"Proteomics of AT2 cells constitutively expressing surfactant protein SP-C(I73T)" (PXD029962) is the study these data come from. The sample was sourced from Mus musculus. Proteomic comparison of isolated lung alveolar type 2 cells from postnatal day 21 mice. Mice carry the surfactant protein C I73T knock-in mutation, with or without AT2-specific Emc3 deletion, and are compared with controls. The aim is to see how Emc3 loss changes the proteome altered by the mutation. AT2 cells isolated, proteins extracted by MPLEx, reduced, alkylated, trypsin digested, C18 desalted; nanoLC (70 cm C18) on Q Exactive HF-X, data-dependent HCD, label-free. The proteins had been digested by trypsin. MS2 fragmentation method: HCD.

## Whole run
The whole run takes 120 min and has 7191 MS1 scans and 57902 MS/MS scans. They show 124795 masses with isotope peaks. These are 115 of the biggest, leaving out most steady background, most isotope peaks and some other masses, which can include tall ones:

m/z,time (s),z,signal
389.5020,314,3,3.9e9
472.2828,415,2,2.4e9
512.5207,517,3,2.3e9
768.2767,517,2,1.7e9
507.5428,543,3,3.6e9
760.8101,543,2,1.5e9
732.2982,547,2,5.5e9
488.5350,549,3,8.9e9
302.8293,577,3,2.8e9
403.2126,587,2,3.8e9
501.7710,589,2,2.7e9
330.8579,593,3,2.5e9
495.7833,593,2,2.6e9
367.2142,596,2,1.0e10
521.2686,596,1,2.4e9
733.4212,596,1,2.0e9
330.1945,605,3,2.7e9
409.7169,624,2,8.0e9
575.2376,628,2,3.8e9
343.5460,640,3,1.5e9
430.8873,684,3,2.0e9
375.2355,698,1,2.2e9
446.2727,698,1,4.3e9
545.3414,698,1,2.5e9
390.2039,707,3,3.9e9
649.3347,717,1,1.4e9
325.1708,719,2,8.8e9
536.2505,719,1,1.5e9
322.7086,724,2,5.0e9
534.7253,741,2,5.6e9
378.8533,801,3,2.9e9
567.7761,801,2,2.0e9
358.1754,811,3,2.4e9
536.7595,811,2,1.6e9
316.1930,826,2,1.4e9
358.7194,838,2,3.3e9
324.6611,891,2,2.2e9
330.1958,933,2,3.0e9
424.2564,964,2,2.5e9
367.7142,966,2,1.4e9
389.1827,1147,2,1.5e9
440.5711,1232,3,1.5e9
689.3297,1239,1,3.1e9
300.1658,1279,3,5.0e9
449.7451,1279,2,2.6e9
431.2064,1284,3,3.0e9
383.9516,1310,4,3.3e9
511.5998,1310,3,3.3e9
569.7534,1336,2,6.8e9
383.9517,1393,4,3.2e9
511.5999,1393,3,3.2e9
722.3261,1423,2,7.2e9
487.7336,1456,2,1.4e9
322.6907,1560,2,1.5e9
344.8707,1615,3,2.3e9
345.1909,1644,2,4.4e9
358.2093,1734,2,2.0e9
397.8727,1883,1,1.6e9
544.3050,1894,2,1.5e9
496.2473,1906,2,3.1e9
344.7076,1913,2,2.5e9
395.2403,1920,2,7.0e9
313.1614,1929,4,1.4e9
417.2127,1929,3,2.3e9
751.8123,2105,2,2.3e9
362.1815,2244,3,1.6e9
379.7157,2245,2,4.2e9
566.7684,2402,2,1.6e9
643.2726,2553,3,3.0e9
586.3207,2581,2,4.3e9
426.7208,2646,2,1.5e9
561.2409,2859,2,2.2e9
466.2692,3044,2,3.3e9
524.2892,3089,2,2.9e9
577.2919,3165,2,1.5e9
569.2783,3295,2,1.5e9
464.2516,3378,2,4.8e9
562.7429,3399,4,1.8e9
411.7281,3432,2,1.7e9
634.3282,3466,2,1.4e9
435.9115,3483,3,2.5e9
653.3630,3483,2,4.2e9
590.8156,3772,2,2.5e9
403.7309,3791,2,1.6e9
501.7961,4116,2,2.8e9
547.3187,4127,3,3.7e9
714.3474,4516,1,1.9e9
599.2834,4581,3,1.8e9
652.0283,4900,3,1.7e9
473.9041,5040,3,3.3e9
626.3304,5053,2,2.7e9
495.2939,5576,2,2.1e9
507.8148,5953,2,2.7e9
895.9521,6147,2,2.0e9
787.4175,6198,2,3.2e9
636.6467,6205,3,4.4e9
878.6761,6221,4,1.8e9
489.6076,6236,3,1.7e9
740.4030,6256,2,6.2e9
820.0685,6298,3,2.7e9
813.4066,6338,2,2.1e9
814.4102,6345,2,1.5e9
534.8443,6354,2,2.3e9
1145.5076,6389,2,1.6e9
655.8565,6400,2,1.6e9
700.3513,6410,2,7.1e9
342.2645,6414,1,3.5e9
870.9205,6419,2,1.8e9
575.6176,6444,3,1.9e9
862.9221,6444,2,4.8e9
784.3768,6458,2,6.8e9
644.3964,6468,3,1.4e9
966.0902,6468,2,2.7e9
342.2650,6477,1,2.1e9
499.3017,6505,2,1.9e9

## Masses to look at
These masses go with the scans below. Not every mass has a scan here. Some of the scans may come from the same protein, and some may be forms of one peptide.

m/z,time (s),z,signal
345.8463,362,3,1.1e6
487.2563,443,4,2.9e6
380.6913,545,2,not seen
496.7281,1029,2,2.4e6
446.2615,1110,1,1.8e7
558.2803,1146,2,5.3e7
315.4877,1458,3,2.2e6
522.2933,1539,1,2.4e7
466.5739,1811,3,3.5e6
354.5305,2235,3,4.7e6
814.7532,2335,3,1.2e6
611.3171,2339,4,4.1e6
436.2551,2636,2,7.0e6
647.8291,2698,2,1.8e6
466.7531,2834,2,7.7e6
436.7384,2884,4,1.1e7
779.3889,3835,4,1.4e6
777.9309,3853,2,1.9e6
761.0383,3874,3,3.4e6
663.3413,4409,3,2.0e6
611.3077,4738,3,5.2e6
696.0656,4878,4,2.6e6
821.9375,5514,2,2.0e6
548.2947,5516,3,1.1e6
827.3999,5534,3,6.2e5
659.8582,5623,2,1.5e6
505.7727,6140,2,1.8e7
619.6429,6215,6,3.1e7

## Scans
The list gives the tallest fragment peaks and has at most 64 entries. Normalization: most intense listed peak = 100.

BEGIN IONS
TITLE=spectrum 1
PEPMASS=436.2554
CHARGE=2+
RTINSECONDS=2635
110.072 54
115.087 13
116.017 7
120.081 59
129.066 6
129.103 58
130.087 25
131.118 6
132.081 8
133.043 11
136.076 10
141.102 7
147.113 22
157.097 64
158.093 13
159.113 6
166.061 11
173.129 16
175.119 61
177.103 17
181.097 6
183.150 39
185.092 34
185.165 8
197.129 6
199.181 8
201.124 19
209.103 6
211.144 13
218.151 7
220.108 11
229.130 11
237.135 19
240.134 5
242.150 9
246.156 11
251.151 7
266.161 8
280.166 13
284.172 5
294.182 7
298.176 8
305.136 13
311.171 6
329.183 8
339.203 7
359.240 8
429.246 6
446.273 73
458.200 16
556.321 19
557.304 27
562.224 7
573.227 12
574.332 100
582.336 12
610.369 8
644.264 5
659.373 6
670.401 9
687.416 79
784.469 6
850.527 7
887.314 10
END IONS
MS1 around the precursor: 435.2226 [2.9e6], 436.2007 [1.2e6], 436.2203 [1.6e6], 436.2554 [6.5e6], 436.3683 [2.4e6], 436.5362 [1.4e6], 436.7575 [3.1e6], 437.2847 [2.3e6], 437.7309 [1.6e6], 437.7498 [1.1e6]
Assignments: y5+ = 574.332, y6+ = 687.416, y4+ = 446.273, a2+ = 157.097, y1+ = 175.119, int PL-CO = 183.150, b2+ = 185.092, y5-NH3+ = 557.304, int SL = 201.124, y5-H2O+ = 556.321, int SL-CO = 173.129, b3-H2O+ = 280.166, y1-NH3+ = 158.093, int PL = 211.144, y2+ = 246.156, y2-NH3+ = 229.130, int LQ = 242.150, y3+ = 359.240, int LQS = 329.183, b3+ = 298.176, int PLQ = 339.203, y4-NH3+ = 429.246, int LQS-H2O = 311.171, y7+ = 784.469
Peptide: SPLQSLAR - 0.99
From: Tensin-1 (Tns1, E9Q0S6)

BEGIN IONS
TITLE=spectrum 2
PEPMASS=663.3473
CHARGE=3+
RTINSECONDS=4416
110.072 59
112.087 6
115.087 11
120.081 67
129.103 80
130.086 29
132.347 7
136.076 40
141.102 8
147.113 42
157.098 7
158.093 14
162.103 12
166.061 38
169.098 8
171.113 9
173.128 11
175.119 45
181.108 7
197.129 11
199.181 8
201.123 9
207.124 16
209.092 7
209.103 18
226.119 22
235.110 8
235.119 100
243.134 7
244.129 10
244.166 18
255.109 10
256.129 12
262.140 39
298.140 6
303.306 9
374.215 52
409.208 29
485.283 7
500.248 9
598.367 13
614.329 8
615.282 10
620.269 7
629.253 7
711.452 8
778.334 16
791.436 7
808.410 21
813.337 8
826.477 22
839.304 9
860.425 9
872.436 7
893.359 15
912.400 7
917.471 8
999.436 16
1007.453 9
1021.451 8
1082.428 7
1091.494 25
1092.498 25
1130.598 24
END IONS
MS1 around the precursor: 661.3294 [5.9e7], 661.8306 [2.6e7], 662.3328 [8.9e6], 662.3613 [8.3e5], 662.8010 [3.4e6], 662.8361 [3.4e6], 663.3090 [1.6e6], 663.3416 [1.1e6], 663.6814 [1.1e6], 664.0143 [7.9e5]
Assignments: y3+ = 374.215, y1+ = 175.119, b8+ = 826.477, y7+ = 778.334, y8+ = 893.359, y1-NH3+ = 158.093, b6+ = 598.367, b7+ = 711.452, b5+ = 485.283, imm(R-NH3) = 112.087
Peptide: RLTGGLLDRLDDSSDQAR - 0.90
From: Ankyrin-3 (Ank3, G5E8K5)

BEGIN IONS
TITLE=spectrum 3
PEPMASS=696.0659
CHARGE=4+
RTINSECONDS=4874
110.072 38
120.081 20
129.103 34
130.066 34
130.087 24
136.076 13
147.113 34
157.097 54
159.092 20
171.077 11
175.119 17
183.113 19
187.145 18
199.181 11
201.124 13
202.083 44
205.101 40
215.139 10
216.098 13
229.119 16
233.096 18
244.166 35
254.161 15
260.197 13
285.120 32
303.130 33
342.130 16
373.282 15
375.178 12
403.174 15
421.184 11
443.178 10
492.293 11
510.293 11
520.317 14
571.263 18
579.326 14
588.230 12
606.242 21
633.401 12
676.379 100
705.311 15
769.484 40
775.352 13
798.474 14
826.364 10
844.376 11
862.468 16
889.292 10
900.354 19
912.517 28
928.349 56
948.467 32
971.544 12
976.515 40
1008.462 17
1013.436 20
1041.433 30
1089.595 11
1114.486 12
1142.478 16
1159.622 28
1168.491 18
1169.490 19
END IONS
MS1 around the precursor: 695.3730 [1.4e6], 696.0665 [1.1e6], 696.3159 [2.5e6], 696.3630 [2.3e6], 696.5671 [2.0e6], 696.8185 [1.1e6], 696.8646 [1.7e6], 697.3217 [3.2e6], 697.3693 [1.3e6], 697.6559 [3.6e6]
Assignments: y6+ = 676.379, imm(H) = 110.072, imm(W) = 159.092, imm(F) = 120.081, y10+ isotope = 1169.490, y10+ = 1168.491, b6-H2O+ = 571.263, y1+ = 175.119, y9+ = 1008.462, b4-H2O+ = 403.174, y5+ = 579.326, b7+ = 775.352, y4+ = 492.293, b8-H2O+ = 844.376, b4+ = 421.184
Peptide: EGPHPAWSQQVTSAHC(+57.02)GC(+57.02)DPSGLFR - 0.90
From: Tensin-1 (Tns1, E9Q0S6)

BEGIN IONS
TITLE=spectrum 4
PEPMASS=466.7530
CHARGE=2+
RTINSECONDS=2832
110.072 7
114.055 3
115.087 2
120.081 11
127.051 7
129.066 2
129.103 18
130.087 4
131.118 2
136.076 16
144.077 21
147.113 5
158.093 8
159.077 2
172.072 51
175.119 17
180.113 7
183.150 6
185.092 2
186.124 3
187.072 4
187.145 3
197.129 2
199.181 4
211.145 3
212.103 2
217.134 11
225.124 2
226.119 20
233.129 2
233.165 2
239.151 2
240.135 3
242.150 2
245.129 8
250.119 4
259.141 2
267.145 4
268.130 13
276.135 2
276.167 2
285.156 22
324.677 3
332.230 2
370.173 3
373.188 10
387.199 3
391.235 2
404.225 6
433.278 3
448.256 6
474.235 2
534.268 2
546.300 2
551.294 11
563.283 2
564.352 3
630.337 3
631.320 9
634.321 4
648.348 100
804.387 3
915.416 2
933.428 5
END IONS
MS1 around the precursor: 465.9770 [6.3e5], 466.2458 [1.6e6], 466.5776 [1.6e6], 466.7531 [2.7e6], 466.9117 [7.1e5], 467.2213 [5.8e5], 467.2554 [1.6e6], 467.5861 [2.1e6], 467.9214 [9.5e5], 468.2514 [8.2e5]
Assignments: y5+ = 648.348, b2+ = 172.072, b3+ = 285.156, a2+ = 144.077, y1+ = 175.119, b3-NH3+ = 268.130, imm(F) = 120.081, y4+ = 551.294, int PF-CO = 217.134, int PFQ = 373.188, y5-NH3+ = 631.320, int PF = 245.129, y1-NH3+ = 158.093, y3+ = 404.225, int IP-CO = 183.150, b3-H2O+ = 267.145, y5++ = 324.677, int IP = 211.145, y5-H2O+ = 630.337, y3-NH3+ = 387.199, y2+ = 276.167, int PFQT = 474.235, int FQ = 276.135, y2-NH3+ = 259.141, y4-NH3+ = 534.268
Peptide: NGIPFQTR - 0.99
From: Glutathione S-transferase theta-2 (Gstt2, Q61133)

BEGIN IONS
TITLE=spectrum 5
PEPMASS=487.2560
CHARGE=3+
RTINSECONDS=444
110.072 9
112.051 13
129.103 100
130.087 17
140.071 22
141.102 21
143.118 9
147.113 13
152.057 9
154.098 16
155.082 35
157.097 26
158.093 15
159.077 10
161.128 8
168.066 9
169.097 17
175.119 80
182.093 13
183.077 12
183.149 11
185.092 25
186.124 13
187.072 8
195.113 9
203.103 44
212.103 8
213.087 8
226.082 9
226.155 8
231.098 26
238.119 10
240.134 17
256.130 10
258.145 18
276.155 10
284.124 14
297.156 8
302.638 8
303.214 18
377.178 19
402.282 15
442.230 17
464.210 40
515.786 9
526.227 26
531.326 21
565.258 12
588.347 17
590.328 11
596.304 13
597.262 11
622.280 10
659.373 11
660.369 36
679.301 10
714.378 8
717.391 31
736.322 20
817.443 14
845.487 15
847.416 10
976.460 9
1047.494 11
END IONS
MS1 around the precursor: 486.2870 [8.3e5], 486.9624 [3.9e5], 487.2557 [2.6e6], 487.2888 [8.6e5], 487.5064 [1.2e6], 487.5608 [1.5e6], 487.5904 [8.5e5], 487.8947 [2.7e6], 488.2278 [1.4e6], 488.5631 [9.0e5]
Assignments: y1+ = 175.119, y5+ = 660.369, b5-H2O+ = 526.227, y4+ = 531.326, y2+ = 303.214, y6+ = 845.487, y1-NH3+ = 158.093, y3+ = 402.282, b3-NH3+ = 284.124, b2-H2O+ = 182.093, b2-NH3+ = 183.077, b6-H2O+ = 597.262, y8++ = 515.786
Peptide: QATENAK(+57.02)EEVKR - 0.70; something unlisted - 0.30
From: Elongation factor 1-gamma (Eef1g, Q9D8N0), if the peptide is right

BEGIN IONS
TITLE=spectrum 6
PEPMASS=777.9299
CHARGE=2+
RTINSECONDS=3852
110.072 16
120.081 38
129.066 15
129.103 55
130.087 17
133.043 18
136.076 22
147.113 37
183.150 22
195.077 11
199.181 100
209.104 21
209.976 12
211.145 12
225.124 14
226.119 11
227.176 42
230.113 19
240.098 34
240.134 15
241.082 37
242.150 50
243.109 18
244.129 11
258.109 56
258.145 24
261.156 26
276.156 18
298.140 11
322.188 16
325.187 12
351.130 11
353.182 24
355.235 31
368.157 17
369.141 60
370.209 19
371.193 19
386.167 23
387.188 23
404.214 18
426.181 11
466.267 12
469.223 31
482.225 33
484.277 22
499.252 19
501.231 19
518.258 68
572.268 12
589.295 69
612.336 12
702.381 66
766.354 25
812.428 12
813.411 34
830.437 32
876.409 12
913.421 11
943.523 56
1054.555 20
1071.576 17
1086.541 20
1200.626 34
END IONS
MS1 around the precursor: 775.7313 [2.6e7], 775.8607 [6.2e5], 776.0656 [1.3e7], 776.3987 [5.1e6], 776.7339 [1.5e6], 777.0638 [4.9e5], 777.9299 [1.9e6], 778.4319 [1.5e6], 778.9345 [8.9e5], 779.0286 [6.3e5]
Assignments: a2+ = 199.181, y5+ = 589.295, y4+ = 518.258, y6+ = 702.381, y8+ = 943.523, int QE = 258.109, y1-H2O+ = 129.103, int LQ = 242.150, b2+ = 227.176, y1+ = 147.113, y7-NH3+ = 813.411, int QE-H2O = 240.098, y10+ = 1200.626, y7+ = 830.437, b3+ = 355.235, int LQE-H2O = 353.182, y2-H2O+ = 258.145, y3-NH3+ = 387.188, int QEQ = 386.167, b4+ = 484.277, y9-NH3+ = 1054.555, int LQE = 371.193, int QE-CO = 230.113, y4-NH3+ = 501.231, int LQEQ = 499.252, int QLQ = 370.209, y3+ = 404.214, int NQ = 243.109, y2+ = 276.156, y1-NH3+ = 130.087, y9+ = 1071.576, int QEQ-H2O = 368.157, b4-H2O+ = 466.267, y5-NH3+ = 572.268, y7-H2O+ = 812.428, b5+ = 612.336
Peptide: ILQEQLQLANQEK - 0.99
From: Sodium channel and clathrin linker 1 (Sclt1, G5E861)

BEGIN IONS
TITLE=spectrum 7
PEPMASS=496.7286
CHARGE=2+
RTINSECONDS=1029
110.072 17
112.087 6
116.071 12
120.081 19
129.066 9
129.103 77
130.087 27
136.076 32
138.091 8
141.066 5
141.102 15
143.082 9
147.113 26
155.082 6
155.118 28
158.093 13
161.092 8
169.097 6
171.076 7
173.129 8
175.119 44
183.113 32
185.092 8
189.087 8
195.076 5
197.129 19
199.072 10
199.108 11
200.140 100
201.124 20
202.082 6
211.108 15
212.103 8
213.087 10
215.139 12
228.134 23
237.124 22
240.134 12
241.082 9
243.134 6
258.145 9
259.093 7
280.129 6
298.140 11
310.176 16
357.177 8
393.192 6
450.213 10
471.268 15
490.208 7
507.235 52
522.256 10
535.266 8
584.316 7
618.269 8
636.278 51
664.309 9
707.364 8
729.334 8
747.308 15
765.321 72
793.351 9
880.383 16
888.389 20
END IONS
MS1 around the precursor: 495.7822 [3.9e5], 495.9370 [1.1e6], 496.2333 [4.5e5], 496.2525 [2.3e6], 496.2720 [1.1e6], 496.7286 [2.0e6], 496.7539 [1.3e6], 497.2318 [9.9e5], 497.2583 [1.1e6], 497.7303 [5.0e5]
Assignments: a2+ = 200.140, y7+ = 765.321, y5+ = 507.235, y6+ = 636.278, y1+ = 175.119, b2+ = 228.134, b2-NH3+ = 211.108, y7-H2O+ = 747.308, y1-NH3+ = 158.093, y4+ = 450.213, y6-H2O+ = 618.269, b3+ = 357.177, y5-NH3+ = 490.208, int GGS = 202.082, y3+ = 393.192, imm(R-NH3) = 112.087
Peptide: NLEEGGSMR - 0.99
From: Tensin-1 (Tns1, E9Q0S6)

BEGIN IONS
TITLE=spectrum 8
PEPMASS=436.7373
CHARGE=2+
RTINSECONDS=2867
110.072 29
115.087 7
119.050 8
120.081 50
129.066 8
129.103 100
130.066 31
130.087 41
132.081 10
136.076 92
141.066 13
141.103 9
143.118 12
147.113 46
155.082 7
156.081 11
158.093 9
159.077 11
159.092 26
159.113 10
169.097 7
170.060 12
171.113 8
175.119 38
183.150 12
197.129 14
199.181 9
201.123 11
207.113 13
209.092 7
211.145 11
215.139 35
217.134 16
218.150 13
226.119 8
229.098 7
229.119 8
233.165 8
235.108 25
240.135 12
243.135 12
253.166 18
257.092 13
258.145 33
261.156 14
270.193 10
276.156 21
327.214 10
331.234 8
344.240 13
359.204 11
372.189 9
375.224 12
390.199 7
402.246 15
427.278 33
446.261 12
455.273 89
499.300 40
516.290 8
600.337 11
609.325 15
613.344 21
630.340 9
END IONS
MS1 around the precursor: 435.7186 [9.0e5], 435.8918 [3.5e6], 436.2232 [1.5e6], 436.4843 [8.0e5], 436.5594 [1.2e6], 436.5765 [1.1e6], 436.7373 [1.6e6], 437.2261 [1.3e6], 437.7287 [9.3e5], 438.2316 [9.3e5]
Assignments: y5+ = 499.300, y1+ = 175.119, a2+ = 215.139, y4+ = 402.246, b2+ = 243.135, y1-NH3+ = 158.093, y6+ = 630.340
Peptide: ELMPAVGR - 0.90
From: Probable E3 ubiquitin-protein ligase HERC4 (Herc4, Q6PAV2)
Further peaks fit a co-eluting peptide: LRGQPFYAVEK/3 at m/z 436.58, with y1+ = 147.113, b2+ = 270.193, y2+ = 276.156, b3+ = 327.214, y3+ = 375.224, y4+ = 446.261, b4+ = 455.273, y5+ = 609.325

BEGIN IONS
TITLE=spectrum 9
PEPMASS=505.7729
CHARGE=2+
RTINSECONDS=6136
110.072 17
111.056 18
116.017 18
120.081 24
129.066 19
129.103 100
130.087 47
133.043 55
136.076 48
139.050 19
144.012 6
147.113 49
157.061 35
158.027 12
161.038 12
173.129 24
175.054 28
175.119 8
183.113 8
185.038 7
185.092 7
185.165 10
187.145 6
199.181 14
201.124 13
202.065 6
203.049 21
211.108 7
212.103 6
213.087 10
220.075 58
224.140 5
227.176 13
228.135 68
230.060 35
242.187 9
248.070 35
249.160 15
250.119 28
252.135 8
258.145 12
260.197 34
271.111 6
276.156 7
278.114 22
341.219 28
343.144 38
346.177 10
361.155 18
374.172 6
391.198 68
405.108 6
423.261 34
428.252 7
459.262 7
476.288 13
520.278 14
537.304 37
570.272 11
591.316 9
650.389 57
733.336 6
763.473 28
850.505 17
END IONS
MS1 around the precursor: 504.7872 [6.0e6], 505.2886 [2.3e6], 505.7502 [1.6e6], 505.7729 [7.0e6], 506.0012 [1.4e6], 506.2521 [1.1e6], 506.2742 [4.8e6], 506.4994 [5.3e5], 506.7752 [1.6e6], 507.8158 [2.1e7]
Assignments: y1-H2O+ = 129.103, int LN = 228.135, int LNY = 391.198, a2+ = 220.075, y5+ = 650.389, a1+ = 133.043, y1+ = 147.113, imm(Y) = 136.076, y1-NH3+ = 130.087, b3-H2O+ = 343.144, y4+ = 537.304, b2-H2O+ = 230.060, b2+ = 248.070, y3+ = 423.261, y2+ = 260.197, int ILN = 341.219, int NY-CO = 250.119, y6+ = 763.473, int SI-CO = 173.129, int NY = 278.114, b3+ = 361.155, y7+ = 850.505, y4-NH3+ = 520.278, int IL-CO = 199.181, int IL = 227.176, int SI = 201.124, b5-H2O+ = 570.272, y2-H2O+ = 242.187, int SI-H2O = 183.113, int SILN = 428.252, b6-H2O+ = 733.336
Peptide: C(+57.02)SILNYLK - 0.99
From: Glutamate--cysteine ligase catalytic subunit (Gclc, P97494)

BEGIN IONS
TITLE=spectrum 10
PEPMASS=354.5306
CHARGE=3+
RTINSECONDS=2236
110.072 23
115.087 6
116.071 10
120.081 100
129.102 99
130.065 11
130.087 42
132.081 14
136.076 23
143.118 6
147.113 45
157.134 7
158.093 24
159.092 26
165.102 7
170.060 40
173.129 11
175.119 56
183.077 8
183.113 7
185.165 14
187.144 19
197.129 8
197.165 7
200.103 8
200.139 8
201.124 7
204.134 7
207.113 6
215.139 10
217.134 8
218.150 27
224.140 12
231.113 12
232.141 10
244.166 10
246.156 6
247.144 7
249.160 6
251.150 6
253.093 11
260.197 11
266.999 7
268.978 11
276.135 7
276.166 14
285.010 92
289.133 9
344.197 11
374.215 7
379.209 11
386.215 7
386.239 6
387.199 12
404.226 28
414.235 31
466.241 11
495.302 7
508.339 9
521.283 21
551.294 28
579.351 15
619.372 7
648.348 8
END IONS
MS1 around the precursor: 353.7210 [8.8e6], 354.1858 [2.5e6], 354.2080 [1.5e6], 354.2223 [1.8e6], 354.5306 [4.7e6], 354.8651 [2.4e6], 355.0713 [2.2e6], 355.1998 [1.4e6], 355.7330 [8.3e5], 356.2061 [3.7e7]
Against scan 4, this peptide measures about 129.08 Da heavier. Shared peaks include scan 4's y1+, y2+, y3+, y4+ and y5+. Shifted by that mass: that scan's b3+ to 414.235 (b4+ here).
Assignments: imm(F) = 120.081, y1+ = 175.119, b4+ = 414.235, y4+ = 551.294, y3+ = 404.226, y1-NH3+ = 158.093, y2+ = 276.166, y3-NH3+ = 387.199, y5+ = 648.348, b5-H2O++ = 247.144, y3-H2O+ = 386.215, a4+ = 386.239
Peptide: KN(+0.98)GIPFQTR - 0.98
From: Glutathione S-transferase theta-2 (Gstt2, Q61133)

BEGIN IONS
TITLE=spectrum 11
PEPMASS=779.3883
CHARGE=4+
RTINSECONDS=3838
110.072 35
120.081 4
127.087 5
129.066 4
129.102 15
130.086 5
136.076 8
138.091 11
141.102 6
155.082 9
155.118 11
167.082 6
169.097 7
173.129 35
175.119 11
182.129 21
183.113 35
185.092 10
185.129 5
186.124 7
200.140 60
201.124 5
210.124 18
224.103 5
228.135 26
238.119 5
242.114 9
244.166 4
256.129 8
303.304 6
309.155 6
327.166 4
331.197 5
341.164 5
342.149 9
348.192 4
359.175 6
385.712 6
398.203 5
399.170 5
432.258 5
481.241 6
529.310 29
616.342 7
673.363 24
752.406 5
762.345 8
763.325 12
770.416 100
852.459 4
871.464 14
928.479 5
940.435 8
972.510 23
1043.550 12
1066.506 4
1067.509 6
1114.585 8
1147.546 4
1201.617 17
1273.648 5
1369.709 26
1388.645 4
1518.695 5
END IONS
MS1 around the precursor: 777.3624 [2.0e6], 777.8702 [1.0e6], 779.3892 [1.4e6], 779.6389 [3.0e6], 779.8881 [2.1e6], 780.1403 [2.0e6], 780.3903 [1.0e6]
Assignments: y8+ = 770.416, a2+ = 200.140, imm(H) = 110.072, int SL-H2O = 183.113, int SL-CO = 173.129, y5+ = 529.310, b2+ = 228.135, y15+ = 1369.709, y7+ = 673.363, y10+ = 972.510, b2-H2O+ = 210.124, y13+ = 1201.617, y9+ = 871.464, y11+ = 1043.550, y1+ = 175.119, int PS = 185.092, int GP = 155.082, int GPS = 242.114, b3-NH3+ = 342.149, y12+ = 1114.585, b10-H2O+ = 940.435, int PAS = 256.129, y6+ = 616.342, int PA = 169.097, y8++ = 385.712, int PS-H2O = 167.082, int PA-CO = 141.102, b3+ = 359.175, int PASAA = 398.203, b3-H2O+ = 341.164, int GPS-H2O = 224.103, int SL = 201.124, int GP-CO = 127.087, b4-NH3+ = 399.170, y8-H2O+ = 752.406, int PAS-H2O = 238.119, y4+ = 432.258, int PASA = 327.166, imm(F) = 120.081
Peptide: QVMGPSGPGFHGNVVSGHPASAATTPGSPSLGR - 0.90
From: Tensin-1 (Tns1, E9Q0S6)

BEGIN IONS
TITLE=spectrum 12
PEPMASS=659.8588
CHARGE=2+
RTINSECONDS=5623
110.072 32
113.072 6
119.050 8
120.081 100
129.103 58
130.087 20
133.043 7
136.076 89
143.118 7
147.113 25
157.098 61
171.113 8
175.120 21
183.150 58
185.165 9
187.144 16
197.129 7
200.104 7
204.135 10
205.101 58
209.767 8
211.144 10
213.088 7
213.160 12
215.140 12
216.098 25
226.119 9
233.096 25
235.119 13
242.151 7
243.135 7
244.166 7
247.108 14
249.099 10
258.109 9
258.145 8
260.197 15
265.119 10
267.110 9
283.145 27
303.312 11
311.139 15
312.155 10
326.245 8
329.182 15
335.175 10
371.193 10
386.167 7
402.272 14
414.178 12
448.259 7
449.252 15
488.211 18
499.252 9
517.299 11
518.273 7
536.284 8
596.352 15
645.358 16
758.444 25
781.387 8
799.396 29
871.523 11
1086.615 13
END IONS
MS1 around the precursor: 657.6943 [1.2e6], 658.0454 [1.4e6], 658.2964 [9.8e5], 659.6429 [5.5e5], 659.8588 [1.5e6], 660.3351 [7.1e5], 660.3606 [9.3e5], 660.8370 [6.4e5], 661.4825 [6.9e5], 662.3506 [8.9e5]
Assignments: y1-H2O+ = 129.103, a2+ = 205.101, b2+ = 233.096, y1+ = 147.113, y7+ = 758.444, y1-NH3+ = 130.087, y6+ = 645.358, y2+ = 260.197, int SQL = 329.182, y4+ = 402.272, y10+ = 1086.615, y5+ = 517.299, y8+ = 871.523, int DAAI = 371.193, int DAA = 258.109, int QDAA = 386.167
Peptide: TMSQLIQDAAIK - 0.99
From: Sodium channel and clathrin linker 1 (Sclt1, G5E861)

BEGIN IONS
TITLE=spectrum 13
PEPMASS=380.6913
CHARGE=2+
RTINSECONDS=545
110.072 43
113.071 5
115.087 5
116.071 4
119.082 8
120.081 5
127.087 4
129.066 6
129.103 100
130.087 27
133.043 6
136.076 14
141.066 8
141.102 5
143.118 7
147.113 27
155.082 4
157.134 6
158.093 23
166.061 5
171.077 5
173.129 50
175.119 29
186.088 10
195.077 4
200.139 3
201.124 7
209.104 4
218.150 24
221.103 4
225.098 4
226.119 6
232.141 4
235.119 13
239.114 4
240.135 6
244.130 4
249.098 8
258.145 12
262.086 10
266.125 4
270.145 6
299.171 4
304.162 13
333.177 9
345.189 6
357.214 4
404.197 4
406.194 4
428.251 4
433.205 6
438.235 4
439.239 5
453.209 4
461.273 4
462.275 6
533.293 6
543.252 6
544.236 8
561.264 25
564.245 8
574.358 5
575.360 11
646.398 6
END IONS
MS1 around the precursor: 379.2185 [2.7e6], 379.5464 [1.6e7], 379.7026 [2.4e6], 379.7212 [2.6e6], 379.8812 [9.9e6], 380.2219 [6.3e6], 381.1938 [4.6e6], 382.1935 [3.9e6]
Assignments: -
Peptide: unidentified

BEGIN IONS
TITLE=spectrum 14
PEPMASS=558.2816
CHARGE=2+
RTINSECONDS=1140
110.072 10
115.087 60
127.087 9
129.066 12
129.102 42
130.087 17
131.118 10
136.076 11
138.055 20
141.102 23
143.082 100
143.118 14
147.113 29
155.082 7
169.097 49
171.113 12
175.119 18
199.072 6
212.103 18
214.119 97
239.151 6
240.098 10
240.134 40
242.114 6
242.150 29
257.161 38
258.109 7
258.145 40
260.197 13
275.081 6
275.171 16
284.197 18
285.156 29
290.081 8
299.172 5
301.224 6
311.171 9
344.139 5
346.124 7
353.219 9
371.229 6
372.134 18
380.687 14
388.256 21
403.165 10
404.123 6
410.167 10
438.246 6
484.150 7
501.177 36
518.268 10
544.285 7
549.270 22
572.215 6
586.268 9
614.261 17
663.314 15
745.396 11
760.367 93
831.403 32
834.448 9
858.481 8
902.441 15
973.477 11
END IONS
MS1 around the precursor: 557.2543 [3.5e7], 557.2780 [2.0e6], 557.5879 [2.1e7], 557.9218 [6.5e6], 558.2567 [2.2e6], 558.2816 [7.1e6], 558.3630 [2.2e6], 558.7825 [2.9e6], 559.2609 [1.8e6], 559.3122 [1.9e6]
Assignments: b2+ = 143.082, b3+ = 214.119, y6+ = 760.367, a2+ = 115.087, int AP = 169.097, y1-H2O+ = 129.102, int AAP = 240.134, a4+ = 257.161, int PNC(+57.02)E = 501.177, y7+ = 831.403, b4+ = 285.156, y1+ = 147.113, int AP-CO = 141.102, y4+ = 549.270, int PN = 212.103, int PNC(+57.02) = 372.134, int PNC(+57.02)EL = 614.261, y1-NH3+ = 130.087, y8+ = 902.441, y5+ = 663.314, y6++ = 380.687, y2+ = 260.197, y9+ = 973.477, int C(+57.02)EL = 403.165, int AAAP = 311.171, int C(+57.02)E = 290.081, int NC(+57.02)E = 404.123, y3-H2O+ = 371.229, int NC(+57.02) = 275.081
Peptide: AAAAAPNC(+57.02)ELK - 0.99
From: Isoform 3 of Natural resistance-associated macrophage protein 2 (Slc11a2, P49282-3)

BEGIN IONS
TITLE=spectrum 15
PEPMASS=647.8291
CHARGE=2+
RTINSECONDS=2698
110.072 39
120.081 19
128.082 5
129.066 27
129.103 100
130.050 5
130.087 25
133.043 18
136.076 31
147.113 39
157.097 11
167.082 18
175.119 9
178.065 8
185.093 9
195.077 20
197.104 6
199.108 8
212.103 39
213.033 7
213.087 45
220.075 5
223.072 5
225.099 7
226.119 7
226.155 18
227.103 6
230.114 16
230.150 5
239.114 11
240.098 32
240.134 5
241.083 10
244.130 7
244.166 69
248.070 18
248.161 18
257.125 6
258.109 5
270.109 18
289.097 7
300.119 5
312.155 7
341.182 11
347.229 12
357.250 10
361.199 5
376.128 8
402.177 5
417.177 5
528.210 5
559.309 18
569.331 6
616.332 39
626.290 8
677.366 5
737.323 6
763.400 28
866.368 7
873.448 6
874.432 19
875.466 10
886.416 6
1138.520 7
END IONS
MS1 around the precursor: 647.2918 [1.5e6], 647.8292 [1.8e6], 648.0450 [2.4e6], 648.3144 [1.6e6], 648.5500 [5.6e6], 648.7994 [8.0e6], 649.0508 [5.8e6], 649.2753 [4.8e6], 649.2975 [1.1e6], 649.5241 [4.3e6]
Assignments: y1-H2O+ = 129.103, y1+ = 147.113, b2-NH3+ = 240.098, imm(Y) = 136.076, y1-NH3+ = 130.087, imm(C(cam)) = 133.043, b2-H2O+ = 239.114, y8+ = 875.466, b2+ = 257.125, y6+ = 677.366, b3-H2O+ = 402.177
Peptide: QQYPTSC(+57.02)VALK - 0.90
From: V-type proton ATPase subunit C 2 (Atp6v1c2, Q99L60)

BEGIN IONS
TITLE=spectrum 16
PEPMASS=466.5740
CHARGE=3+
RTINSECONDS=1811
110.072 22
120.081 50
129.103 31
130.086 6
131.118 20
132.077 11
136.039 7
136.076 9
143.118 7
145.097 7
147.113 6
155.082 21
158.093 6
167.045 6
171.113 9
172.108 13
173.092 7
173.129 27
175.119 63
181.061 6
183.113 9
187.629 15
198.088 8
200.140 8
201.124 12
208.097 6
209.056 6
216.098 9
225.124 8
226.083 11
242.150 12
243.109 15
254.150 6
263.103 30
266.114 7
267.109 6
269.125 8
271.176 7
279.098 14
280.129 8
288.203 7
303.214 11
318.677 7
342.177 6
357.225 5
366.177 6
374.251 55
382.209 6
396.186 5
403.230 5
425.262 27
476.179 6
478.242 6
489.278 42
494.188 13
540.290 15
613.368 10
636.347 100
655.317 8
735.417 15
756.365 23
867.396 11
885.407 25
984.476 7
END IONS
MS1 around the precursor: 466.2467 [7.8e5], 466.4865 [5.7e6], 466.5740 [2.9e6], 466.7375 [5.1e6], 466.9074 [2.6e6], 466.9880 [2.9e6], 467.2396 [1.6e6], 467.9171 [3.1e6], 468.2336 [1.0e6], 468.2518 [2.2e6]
Assignments: y1+ = 175.119, y3+ = 425.262, y7+ = 885.407, y6+ = 756.365, imm(H) = 110.072, y4+ = 540.290, b2+ = 242.150, y7-H2O+ = 867.396, y5+ = 655.317, b2-NH3+ = 225.124, y2-NH3+ = 271.176, y8+ = 984.476, y2+ = 288.203, y1-NH3+ = 158.093, int DHI = 366.177
Peptide: LQATVETDDHIR - 0.99
From: Lipopolysaccharide-responsive and beige-like anchor protein (Lrba, Q9ESE1)

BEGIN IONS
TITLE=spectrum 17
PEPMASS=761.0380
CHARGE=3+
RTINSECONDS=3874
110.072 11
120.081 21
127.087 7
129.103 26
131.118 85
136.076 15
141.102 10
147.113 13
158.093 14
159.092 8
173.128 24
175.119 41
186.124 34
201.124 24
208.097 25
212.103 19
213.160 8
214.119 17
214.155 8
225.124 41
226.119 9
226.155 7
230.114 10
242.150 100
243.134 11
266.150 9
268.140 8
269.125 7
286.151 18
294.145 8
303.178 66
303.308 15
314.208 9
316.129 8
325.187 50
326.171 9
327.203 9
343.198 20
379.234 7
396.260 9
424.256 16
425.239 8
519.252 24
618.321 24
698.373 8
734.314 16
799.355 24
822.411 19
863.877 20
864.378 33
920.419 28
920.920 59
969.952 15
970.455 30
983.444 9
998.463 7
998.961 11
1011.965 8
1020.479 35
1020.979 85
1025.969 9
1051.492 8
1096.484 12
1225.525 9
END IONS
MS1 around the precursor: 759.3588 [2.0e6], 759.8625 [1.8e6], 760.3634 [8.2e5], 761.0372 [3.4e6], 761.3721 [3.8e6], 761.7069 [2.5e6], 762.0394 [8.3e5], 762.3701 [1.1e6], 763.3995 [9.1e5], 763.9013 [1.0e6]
Assignments: b2+ = 242.150, y17++ isotope = 1020.979, y2+ = 303.178, y15++ isotope = 920.920, b3-H2O+ = 325.187, y1+ = 175.119, b2-NH3+ = 225.124, y17++ = 1020.479, y14++ isotope = 864.378, y16++ isotope = 970.455, y15++ = 920.419, int TV-CO = 173.128, y5+ = 618.321, y13++ = 799.355, int TV = 201.124, y4+ = 519.252, imm(F) = 120.081, b3+ = 343.198, y14++ = 863.877, y7+ = 822.411, int QT-H2O = 212.103, y2-NH3+ = 286.151, b4-H2O+ = 424.256, y16++ = 969.952, y1-NH3+ = 158.093, y9+ = 1096.484, int LE = 243.134, int QT = 230.114, b3-NH3+ = 326.171, y10+ = 1225.525, int TVL = 314.208, y17-NH3++ = 1011.965, a2+ = 214.155, int VL = 213.160, b4-NH3+ = 425.239
Peptide: LQTVLESERENC(+57.02)GFVSEQR - 0.99
From: Sodium channel and clathrin linker 1 (Sclt1, G5E861)

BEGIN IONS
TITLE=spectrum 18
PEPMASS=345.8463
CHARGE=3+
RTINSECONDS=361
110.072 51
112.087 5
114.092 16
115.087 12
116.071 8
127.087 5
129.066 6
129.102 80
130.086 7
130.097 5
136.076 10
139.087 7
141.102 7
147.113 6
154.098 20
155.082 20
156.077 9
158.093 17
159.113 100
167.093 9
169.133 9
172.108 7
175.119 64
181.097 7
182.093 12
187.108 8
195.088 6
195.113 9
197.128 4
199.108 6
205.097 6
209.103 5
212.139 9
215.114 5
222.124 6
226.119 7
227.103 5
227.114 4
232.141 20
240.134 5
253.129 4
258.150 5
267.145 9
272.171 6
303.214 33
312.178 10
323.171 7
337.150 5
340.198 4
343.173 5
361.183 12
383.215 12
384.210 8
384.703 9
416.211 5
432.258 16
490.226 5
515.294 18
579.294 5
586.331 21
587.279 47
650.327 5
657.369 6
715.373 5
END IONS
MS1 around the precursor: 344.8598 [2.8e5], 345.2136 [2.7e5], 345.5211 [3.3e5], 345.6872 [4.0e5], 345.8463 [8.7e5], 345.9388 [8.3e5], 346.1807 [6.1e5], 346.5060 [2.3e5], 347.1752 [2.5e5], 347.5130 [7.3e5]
Assignments: a2+ = 159.113, y1+ = 175.119, y2+ = 303.214, y5-CH4SO+ = 586.331, y4-CH4SO+ = 515.294, y1-NH3+ = 158.093, y3+ = 432.258, y6++ = 361.183, b2+ = 187.108, y6-CH4SO+ = 657.369, y5+ = 650.327, imm(R-NH3) = 112.087, y7-H2O++ = 416.211, y4+ = 579.294
Peptide: SVQAAM(+15.99)EKR - 0.99
From: Delta(3,5)-Delta(2,4)-dienoyl-CoA isomerase, mitochondrial (Ech1, O35459)

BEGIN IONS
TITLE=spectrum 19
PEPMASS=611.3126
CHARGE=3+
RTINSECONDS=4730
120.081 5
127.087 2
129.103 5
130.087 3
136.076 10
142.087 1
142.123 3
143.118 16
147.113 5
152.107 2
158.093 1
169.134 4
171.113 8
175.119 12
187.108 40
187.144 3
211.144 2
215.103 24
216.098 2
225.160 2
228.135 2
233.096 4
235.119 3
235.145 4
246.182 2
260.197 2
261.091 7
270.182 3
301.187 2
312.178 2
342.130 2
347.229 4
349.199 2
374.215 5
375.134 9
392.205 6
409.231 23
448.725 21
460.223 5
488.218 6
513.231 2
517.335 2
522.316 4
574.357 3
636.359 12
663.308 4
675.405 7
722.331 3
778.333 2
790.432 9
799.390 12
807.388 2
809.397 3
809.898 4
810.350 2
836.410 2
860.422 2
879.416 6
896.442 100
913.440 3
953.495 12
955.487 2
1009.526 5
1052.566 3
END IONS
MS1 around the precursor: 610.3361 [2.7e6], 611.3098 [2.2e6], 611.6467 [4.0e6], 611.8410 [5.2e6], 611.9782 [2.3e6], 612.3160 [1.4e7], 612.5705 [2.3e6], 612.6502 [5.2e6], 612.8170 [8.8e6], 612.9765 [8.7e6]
Compared with scan 2, the neutral mass is about 156.10 Da lighter. The peaks in common include scan 2's y1+, y3+ and y7+.
Assignments: y1+ = 175.119, y3+ = 374.215, y6+ = 663.308, y15++ isotope = 809.898, a2+ = 187.144, y15++ = 809.397, y7+ = 778.333, y1-NH3+ = 158.093
Peptide: LTGGLLDRLDDSSDQAR - 0.90
From: Ankyrin-3 (Ank3, G5E8K5)

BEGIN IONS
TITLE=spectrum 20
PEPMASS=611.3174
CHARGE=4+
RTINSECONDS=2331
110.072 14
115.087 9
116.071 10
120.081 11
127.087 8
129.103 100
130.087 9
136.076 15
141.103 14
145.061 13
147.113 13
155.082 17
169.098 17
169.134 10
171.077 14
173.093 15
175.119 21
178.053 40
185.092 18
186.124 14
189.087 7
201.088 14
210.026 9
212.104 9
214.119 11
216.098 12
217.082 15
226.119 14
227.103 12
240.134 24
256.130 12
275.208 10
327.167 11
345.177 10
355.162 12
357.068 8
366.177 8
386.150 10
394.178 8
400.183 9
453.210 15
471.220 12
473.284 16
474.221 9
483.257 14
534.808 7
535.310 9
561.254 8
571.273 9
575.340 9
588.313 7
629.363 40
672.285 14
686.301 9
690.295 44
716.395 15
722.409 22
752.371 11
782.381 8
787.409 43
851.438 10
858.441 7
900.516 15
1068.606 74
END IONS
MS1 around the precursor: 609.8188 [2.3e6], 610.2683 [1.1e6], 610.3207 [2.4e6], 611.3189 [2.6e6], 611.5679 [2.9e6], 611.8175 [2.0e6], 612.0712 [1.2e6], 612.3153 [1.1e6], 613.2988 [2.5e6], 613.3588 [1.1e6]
Assignments: y1-H2O+ = 129.103, y10+ = 1068.606, b6+ = 690.295, y5+ = 629.363, int APA = 240.134, y8+ = 900.516, b3++ = 173.093, b2+ = 217.082, y6+ = 716.395, b6-H2O+ = 672.285, int PQEK = 483.257, y1+ = 147.113, int SGA = 216.098, int PQE = 355.162, b3-H2O+ = 327.167, y2+ = 275.208, b3+ = 345.177, y10++ isotope = 535.310, int KTDE = 474.221, y1-NH3+ = 130.087, b7++ = 394.178, b5+ = 561.254, a2+ = 189.087, y10++ = 534.808
Peptide: TDKTDEPVSGATTAPAALSPQEKK - 0.90
From: Tensin-1 (Tns1, E9Q0S6)

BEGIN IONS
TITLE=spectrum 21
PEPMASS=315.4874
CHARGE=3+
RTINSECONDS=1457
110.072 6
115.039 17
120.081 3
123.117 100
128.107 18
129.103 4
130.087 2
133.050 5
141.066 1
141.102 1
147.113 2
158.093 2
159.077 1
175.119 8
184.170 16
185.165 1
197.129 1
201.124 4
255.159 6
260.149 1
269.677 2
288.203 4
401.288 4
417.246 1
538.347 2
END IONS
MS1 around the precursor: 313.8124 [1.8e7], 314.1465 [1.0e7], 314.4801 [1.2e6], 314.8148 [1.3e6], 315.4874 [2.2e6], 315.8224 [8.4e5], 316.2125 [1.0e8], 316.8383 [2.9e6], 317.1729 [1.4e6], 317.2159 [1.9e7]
Assignments: y1+ = 175.119, imm(H) = 110.072, y2+ = 288.203, y3+ = 401.288, y1-NH3+ = 158.093, y4++ = 269.677, y4+ = 538.347
Peptide: MC(+57.02)DHLIR - 0.90
From: Lipopolysaccharide-responsive and beige-like anchor protein (Lrba, Q9ESE1)

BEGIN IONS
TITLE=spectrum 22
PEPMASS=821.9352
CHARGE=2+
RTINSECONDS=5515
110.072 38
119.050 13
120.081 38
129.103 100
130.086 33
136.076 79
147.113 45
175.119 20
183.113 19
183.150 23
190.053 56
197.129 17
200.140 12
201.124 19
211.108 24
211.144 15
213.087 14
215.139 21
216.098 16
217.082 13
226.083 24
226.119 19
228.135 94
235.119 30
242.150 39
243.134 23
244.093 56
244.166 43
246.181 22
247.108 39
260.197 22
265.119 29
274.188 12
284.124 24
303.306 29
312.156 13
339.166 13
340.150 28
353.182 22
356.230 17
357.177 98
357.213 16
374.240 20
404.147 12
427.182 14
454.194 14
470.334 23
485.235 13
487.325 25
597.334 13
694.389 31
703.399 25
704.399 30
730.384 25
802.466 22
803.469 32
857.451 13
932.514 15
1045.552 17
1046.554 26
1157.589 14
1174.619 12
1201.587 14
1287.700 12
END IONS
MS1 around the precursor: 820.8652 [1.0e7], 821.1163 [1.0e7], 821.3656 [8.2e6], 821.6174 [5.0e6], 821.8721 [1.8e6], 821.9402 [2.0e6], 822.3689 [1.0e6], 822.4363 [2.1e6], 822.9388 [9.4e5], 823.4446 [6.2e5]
Assignments: y1-H2O+ = 129.103, b3+ = 357.177, b2+ = 228.135, y1+ = 147.113, y1-NH3+ = 130.086, b3-NH3+ = 340.150, y6+ = 703.399, y4+ = 487.325, b2-NH3+ = 211.108, y7+ = 802.466, y2+ = 246.181, y3+ = 374.240, y3-H2O+ = 356.230, y9+ = 1045.552, y3-NH3+ = 357.213, int NELQ = 485.235, b3-H2O+ = 339.166, a2+ = 200.140
Peptide: INELQNEVSELQVK - 0.99
From: Lebercilin (Lca5, Q80ST9)

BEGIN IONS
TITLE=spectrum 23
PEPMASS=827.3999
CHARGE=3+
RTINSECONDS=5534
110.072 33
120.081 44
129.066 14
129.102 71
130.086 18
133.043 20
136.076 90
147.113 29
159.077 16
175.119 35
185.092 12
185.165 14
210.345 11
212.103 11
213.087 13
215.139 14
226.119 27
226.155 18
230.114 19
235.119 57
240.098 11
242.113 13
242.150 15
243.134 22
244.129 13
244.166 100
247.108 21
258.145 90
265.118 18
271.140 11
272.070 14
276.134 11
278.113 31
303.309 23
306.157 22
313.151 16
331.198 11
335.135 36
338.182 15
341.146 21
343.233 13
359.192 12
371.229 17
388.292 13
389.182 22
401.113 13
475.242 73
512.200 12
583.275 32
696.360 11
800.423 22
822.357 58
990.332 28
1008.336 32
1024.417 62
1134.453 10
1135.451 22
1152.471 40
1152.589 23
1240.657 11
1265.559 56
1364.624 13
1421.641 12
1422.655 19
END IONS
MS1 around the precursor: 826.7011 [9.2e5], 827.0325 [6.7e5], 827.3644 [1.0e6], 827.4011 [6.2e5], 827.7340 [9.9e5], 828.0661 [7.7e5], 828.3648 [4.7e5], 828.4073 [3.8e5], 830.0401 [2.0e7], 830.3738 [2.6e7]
Assignments: imm(Y) = 136.076, b3+ = 258.145, y3+ = 475.242, y8+ = 1024.417, y6+ = 822.357, y10+ = 1265.559, y9+ = 1152.471, y1+ = 175.119, imm(H) = 110.072, y9-NH3+ = 1135.451, int TGA = 230.114, y12+ isotope = 1422.655, b4+ = 371.229, y2+ = 338.182, y11+ = 1364.624, a4+ = 343.233, int TTGV = 359.192, y12+ = 1421.641, int TGA-H2O = 212.103, y9-H2O+ = 1134.453
Peptide: SGILEQTGATTGVLQSDTMDHYR - 0.99
From: Acidic fibroblast growth factor intracellular-binding protein (Fibp, Q9JI19)

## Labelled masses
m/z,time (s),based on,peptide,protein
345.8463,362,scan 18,SVQAAM(+15.99)EKR,Ech1
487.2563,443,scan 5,QATENAK(+57.02)EEVKR (uncertain),"Eef1g, if the peptide is right"
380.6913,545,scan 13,unknown,-
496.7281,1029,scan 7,NLEEGGSMR,Tns1
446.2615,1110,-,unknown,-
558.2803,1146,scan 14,AAAAAPNC(+57.02)ELK,Slc11a2
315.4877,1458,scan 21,MC(+57.02)DHLIR,Lrba
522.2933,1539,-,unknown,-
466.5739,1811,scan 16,LQATVETDDHIR,Lrba
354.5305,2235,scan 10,KN(+0.98)GIPFQTR,Gstt2
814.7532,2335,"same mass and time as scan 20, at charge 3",TDKTDEPVSGATTAPAALSPQEKK,Tns1
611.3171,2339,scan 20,TDKTDEPVSGATTAPAALSPQEKK,Tns1
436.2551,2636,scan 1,SPLQSLAR,Tns1
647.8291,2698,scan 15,QQYPTSC(+57.02)VALK,Atp6v1c2
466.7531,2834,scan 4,NGIPFQTR,Gstt2
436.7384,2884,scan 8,ELMPAVGR,Herc4
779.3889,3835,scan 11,QVMGPSGPGFHGNVVSGHPASAATTPGSPSLGR,Tns1
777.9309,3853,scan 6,ILQEQLQLANQEK,Sclt1
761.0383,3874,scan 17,LQTVLESERENC(+57.02)GFVSEQR,Sclt1
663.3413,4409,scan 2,RLTGGLLDRLDDSSDQAR,Ank3
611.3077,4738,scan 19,LTGGLLDRLDDSSDQAR,Ank3
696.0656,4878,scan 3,EGPHPAWSQQVTSAHC(+57.02)GC(+57.02)DPSGLFR,Tns1
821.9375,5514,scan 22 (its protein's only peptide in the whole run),INELQNEVSELQVK,Lca5 (rests on one peptide)
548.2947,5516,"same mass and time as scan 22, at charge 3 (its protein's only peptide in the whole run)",INELQNEVSELQVK,Lca5 (rests on one peptide)
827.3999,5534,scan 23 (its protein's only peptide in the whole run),SGILEQTGATTGVLQSDTMDHYR,Fibp (rests on one peptide)
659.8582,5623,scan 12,TMSQLIQDAAIK,Sclt1
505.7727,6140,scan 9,C(+57.02)SILNYLK,Gclc
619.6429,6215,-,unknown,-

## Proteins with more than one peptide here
- Scans 1, 3, 7, 11 and 20: 5 peptides of Tensin-1 (Tns1, E9Q0S6). These scans cover residues 144-152, 586-609, 765-789, 836-843 and 1370-1402 of its 1888 residues.
- Scans 2 and 19: 2 peptides of Ankyrin-3 (Ank3, G5E8K5). These scans cover residues 1801-1818 of its 1961 residues.
- Scans 4 and 10: 2 peptides of Glutathione S-transferase theta-2 (Gstt2, Q61133). These scans cover residues 23-31 of its 244 residues.
- Scans 6, 12 and 17: 3 peptides of Sodium channel and clathrin linker 1 (Sclt1, G5E861). These scans cover residues 132-144, 367-378 and 495-513 of its 688 residues.
- Scans 16 and 21: 2 peptides of Lipopolysaccharide-responsive and beige-like anchor protein (Lrba, Q9ESE1). These scans cover residues 1938-1944 and 2765-2776 of its 2856 residues.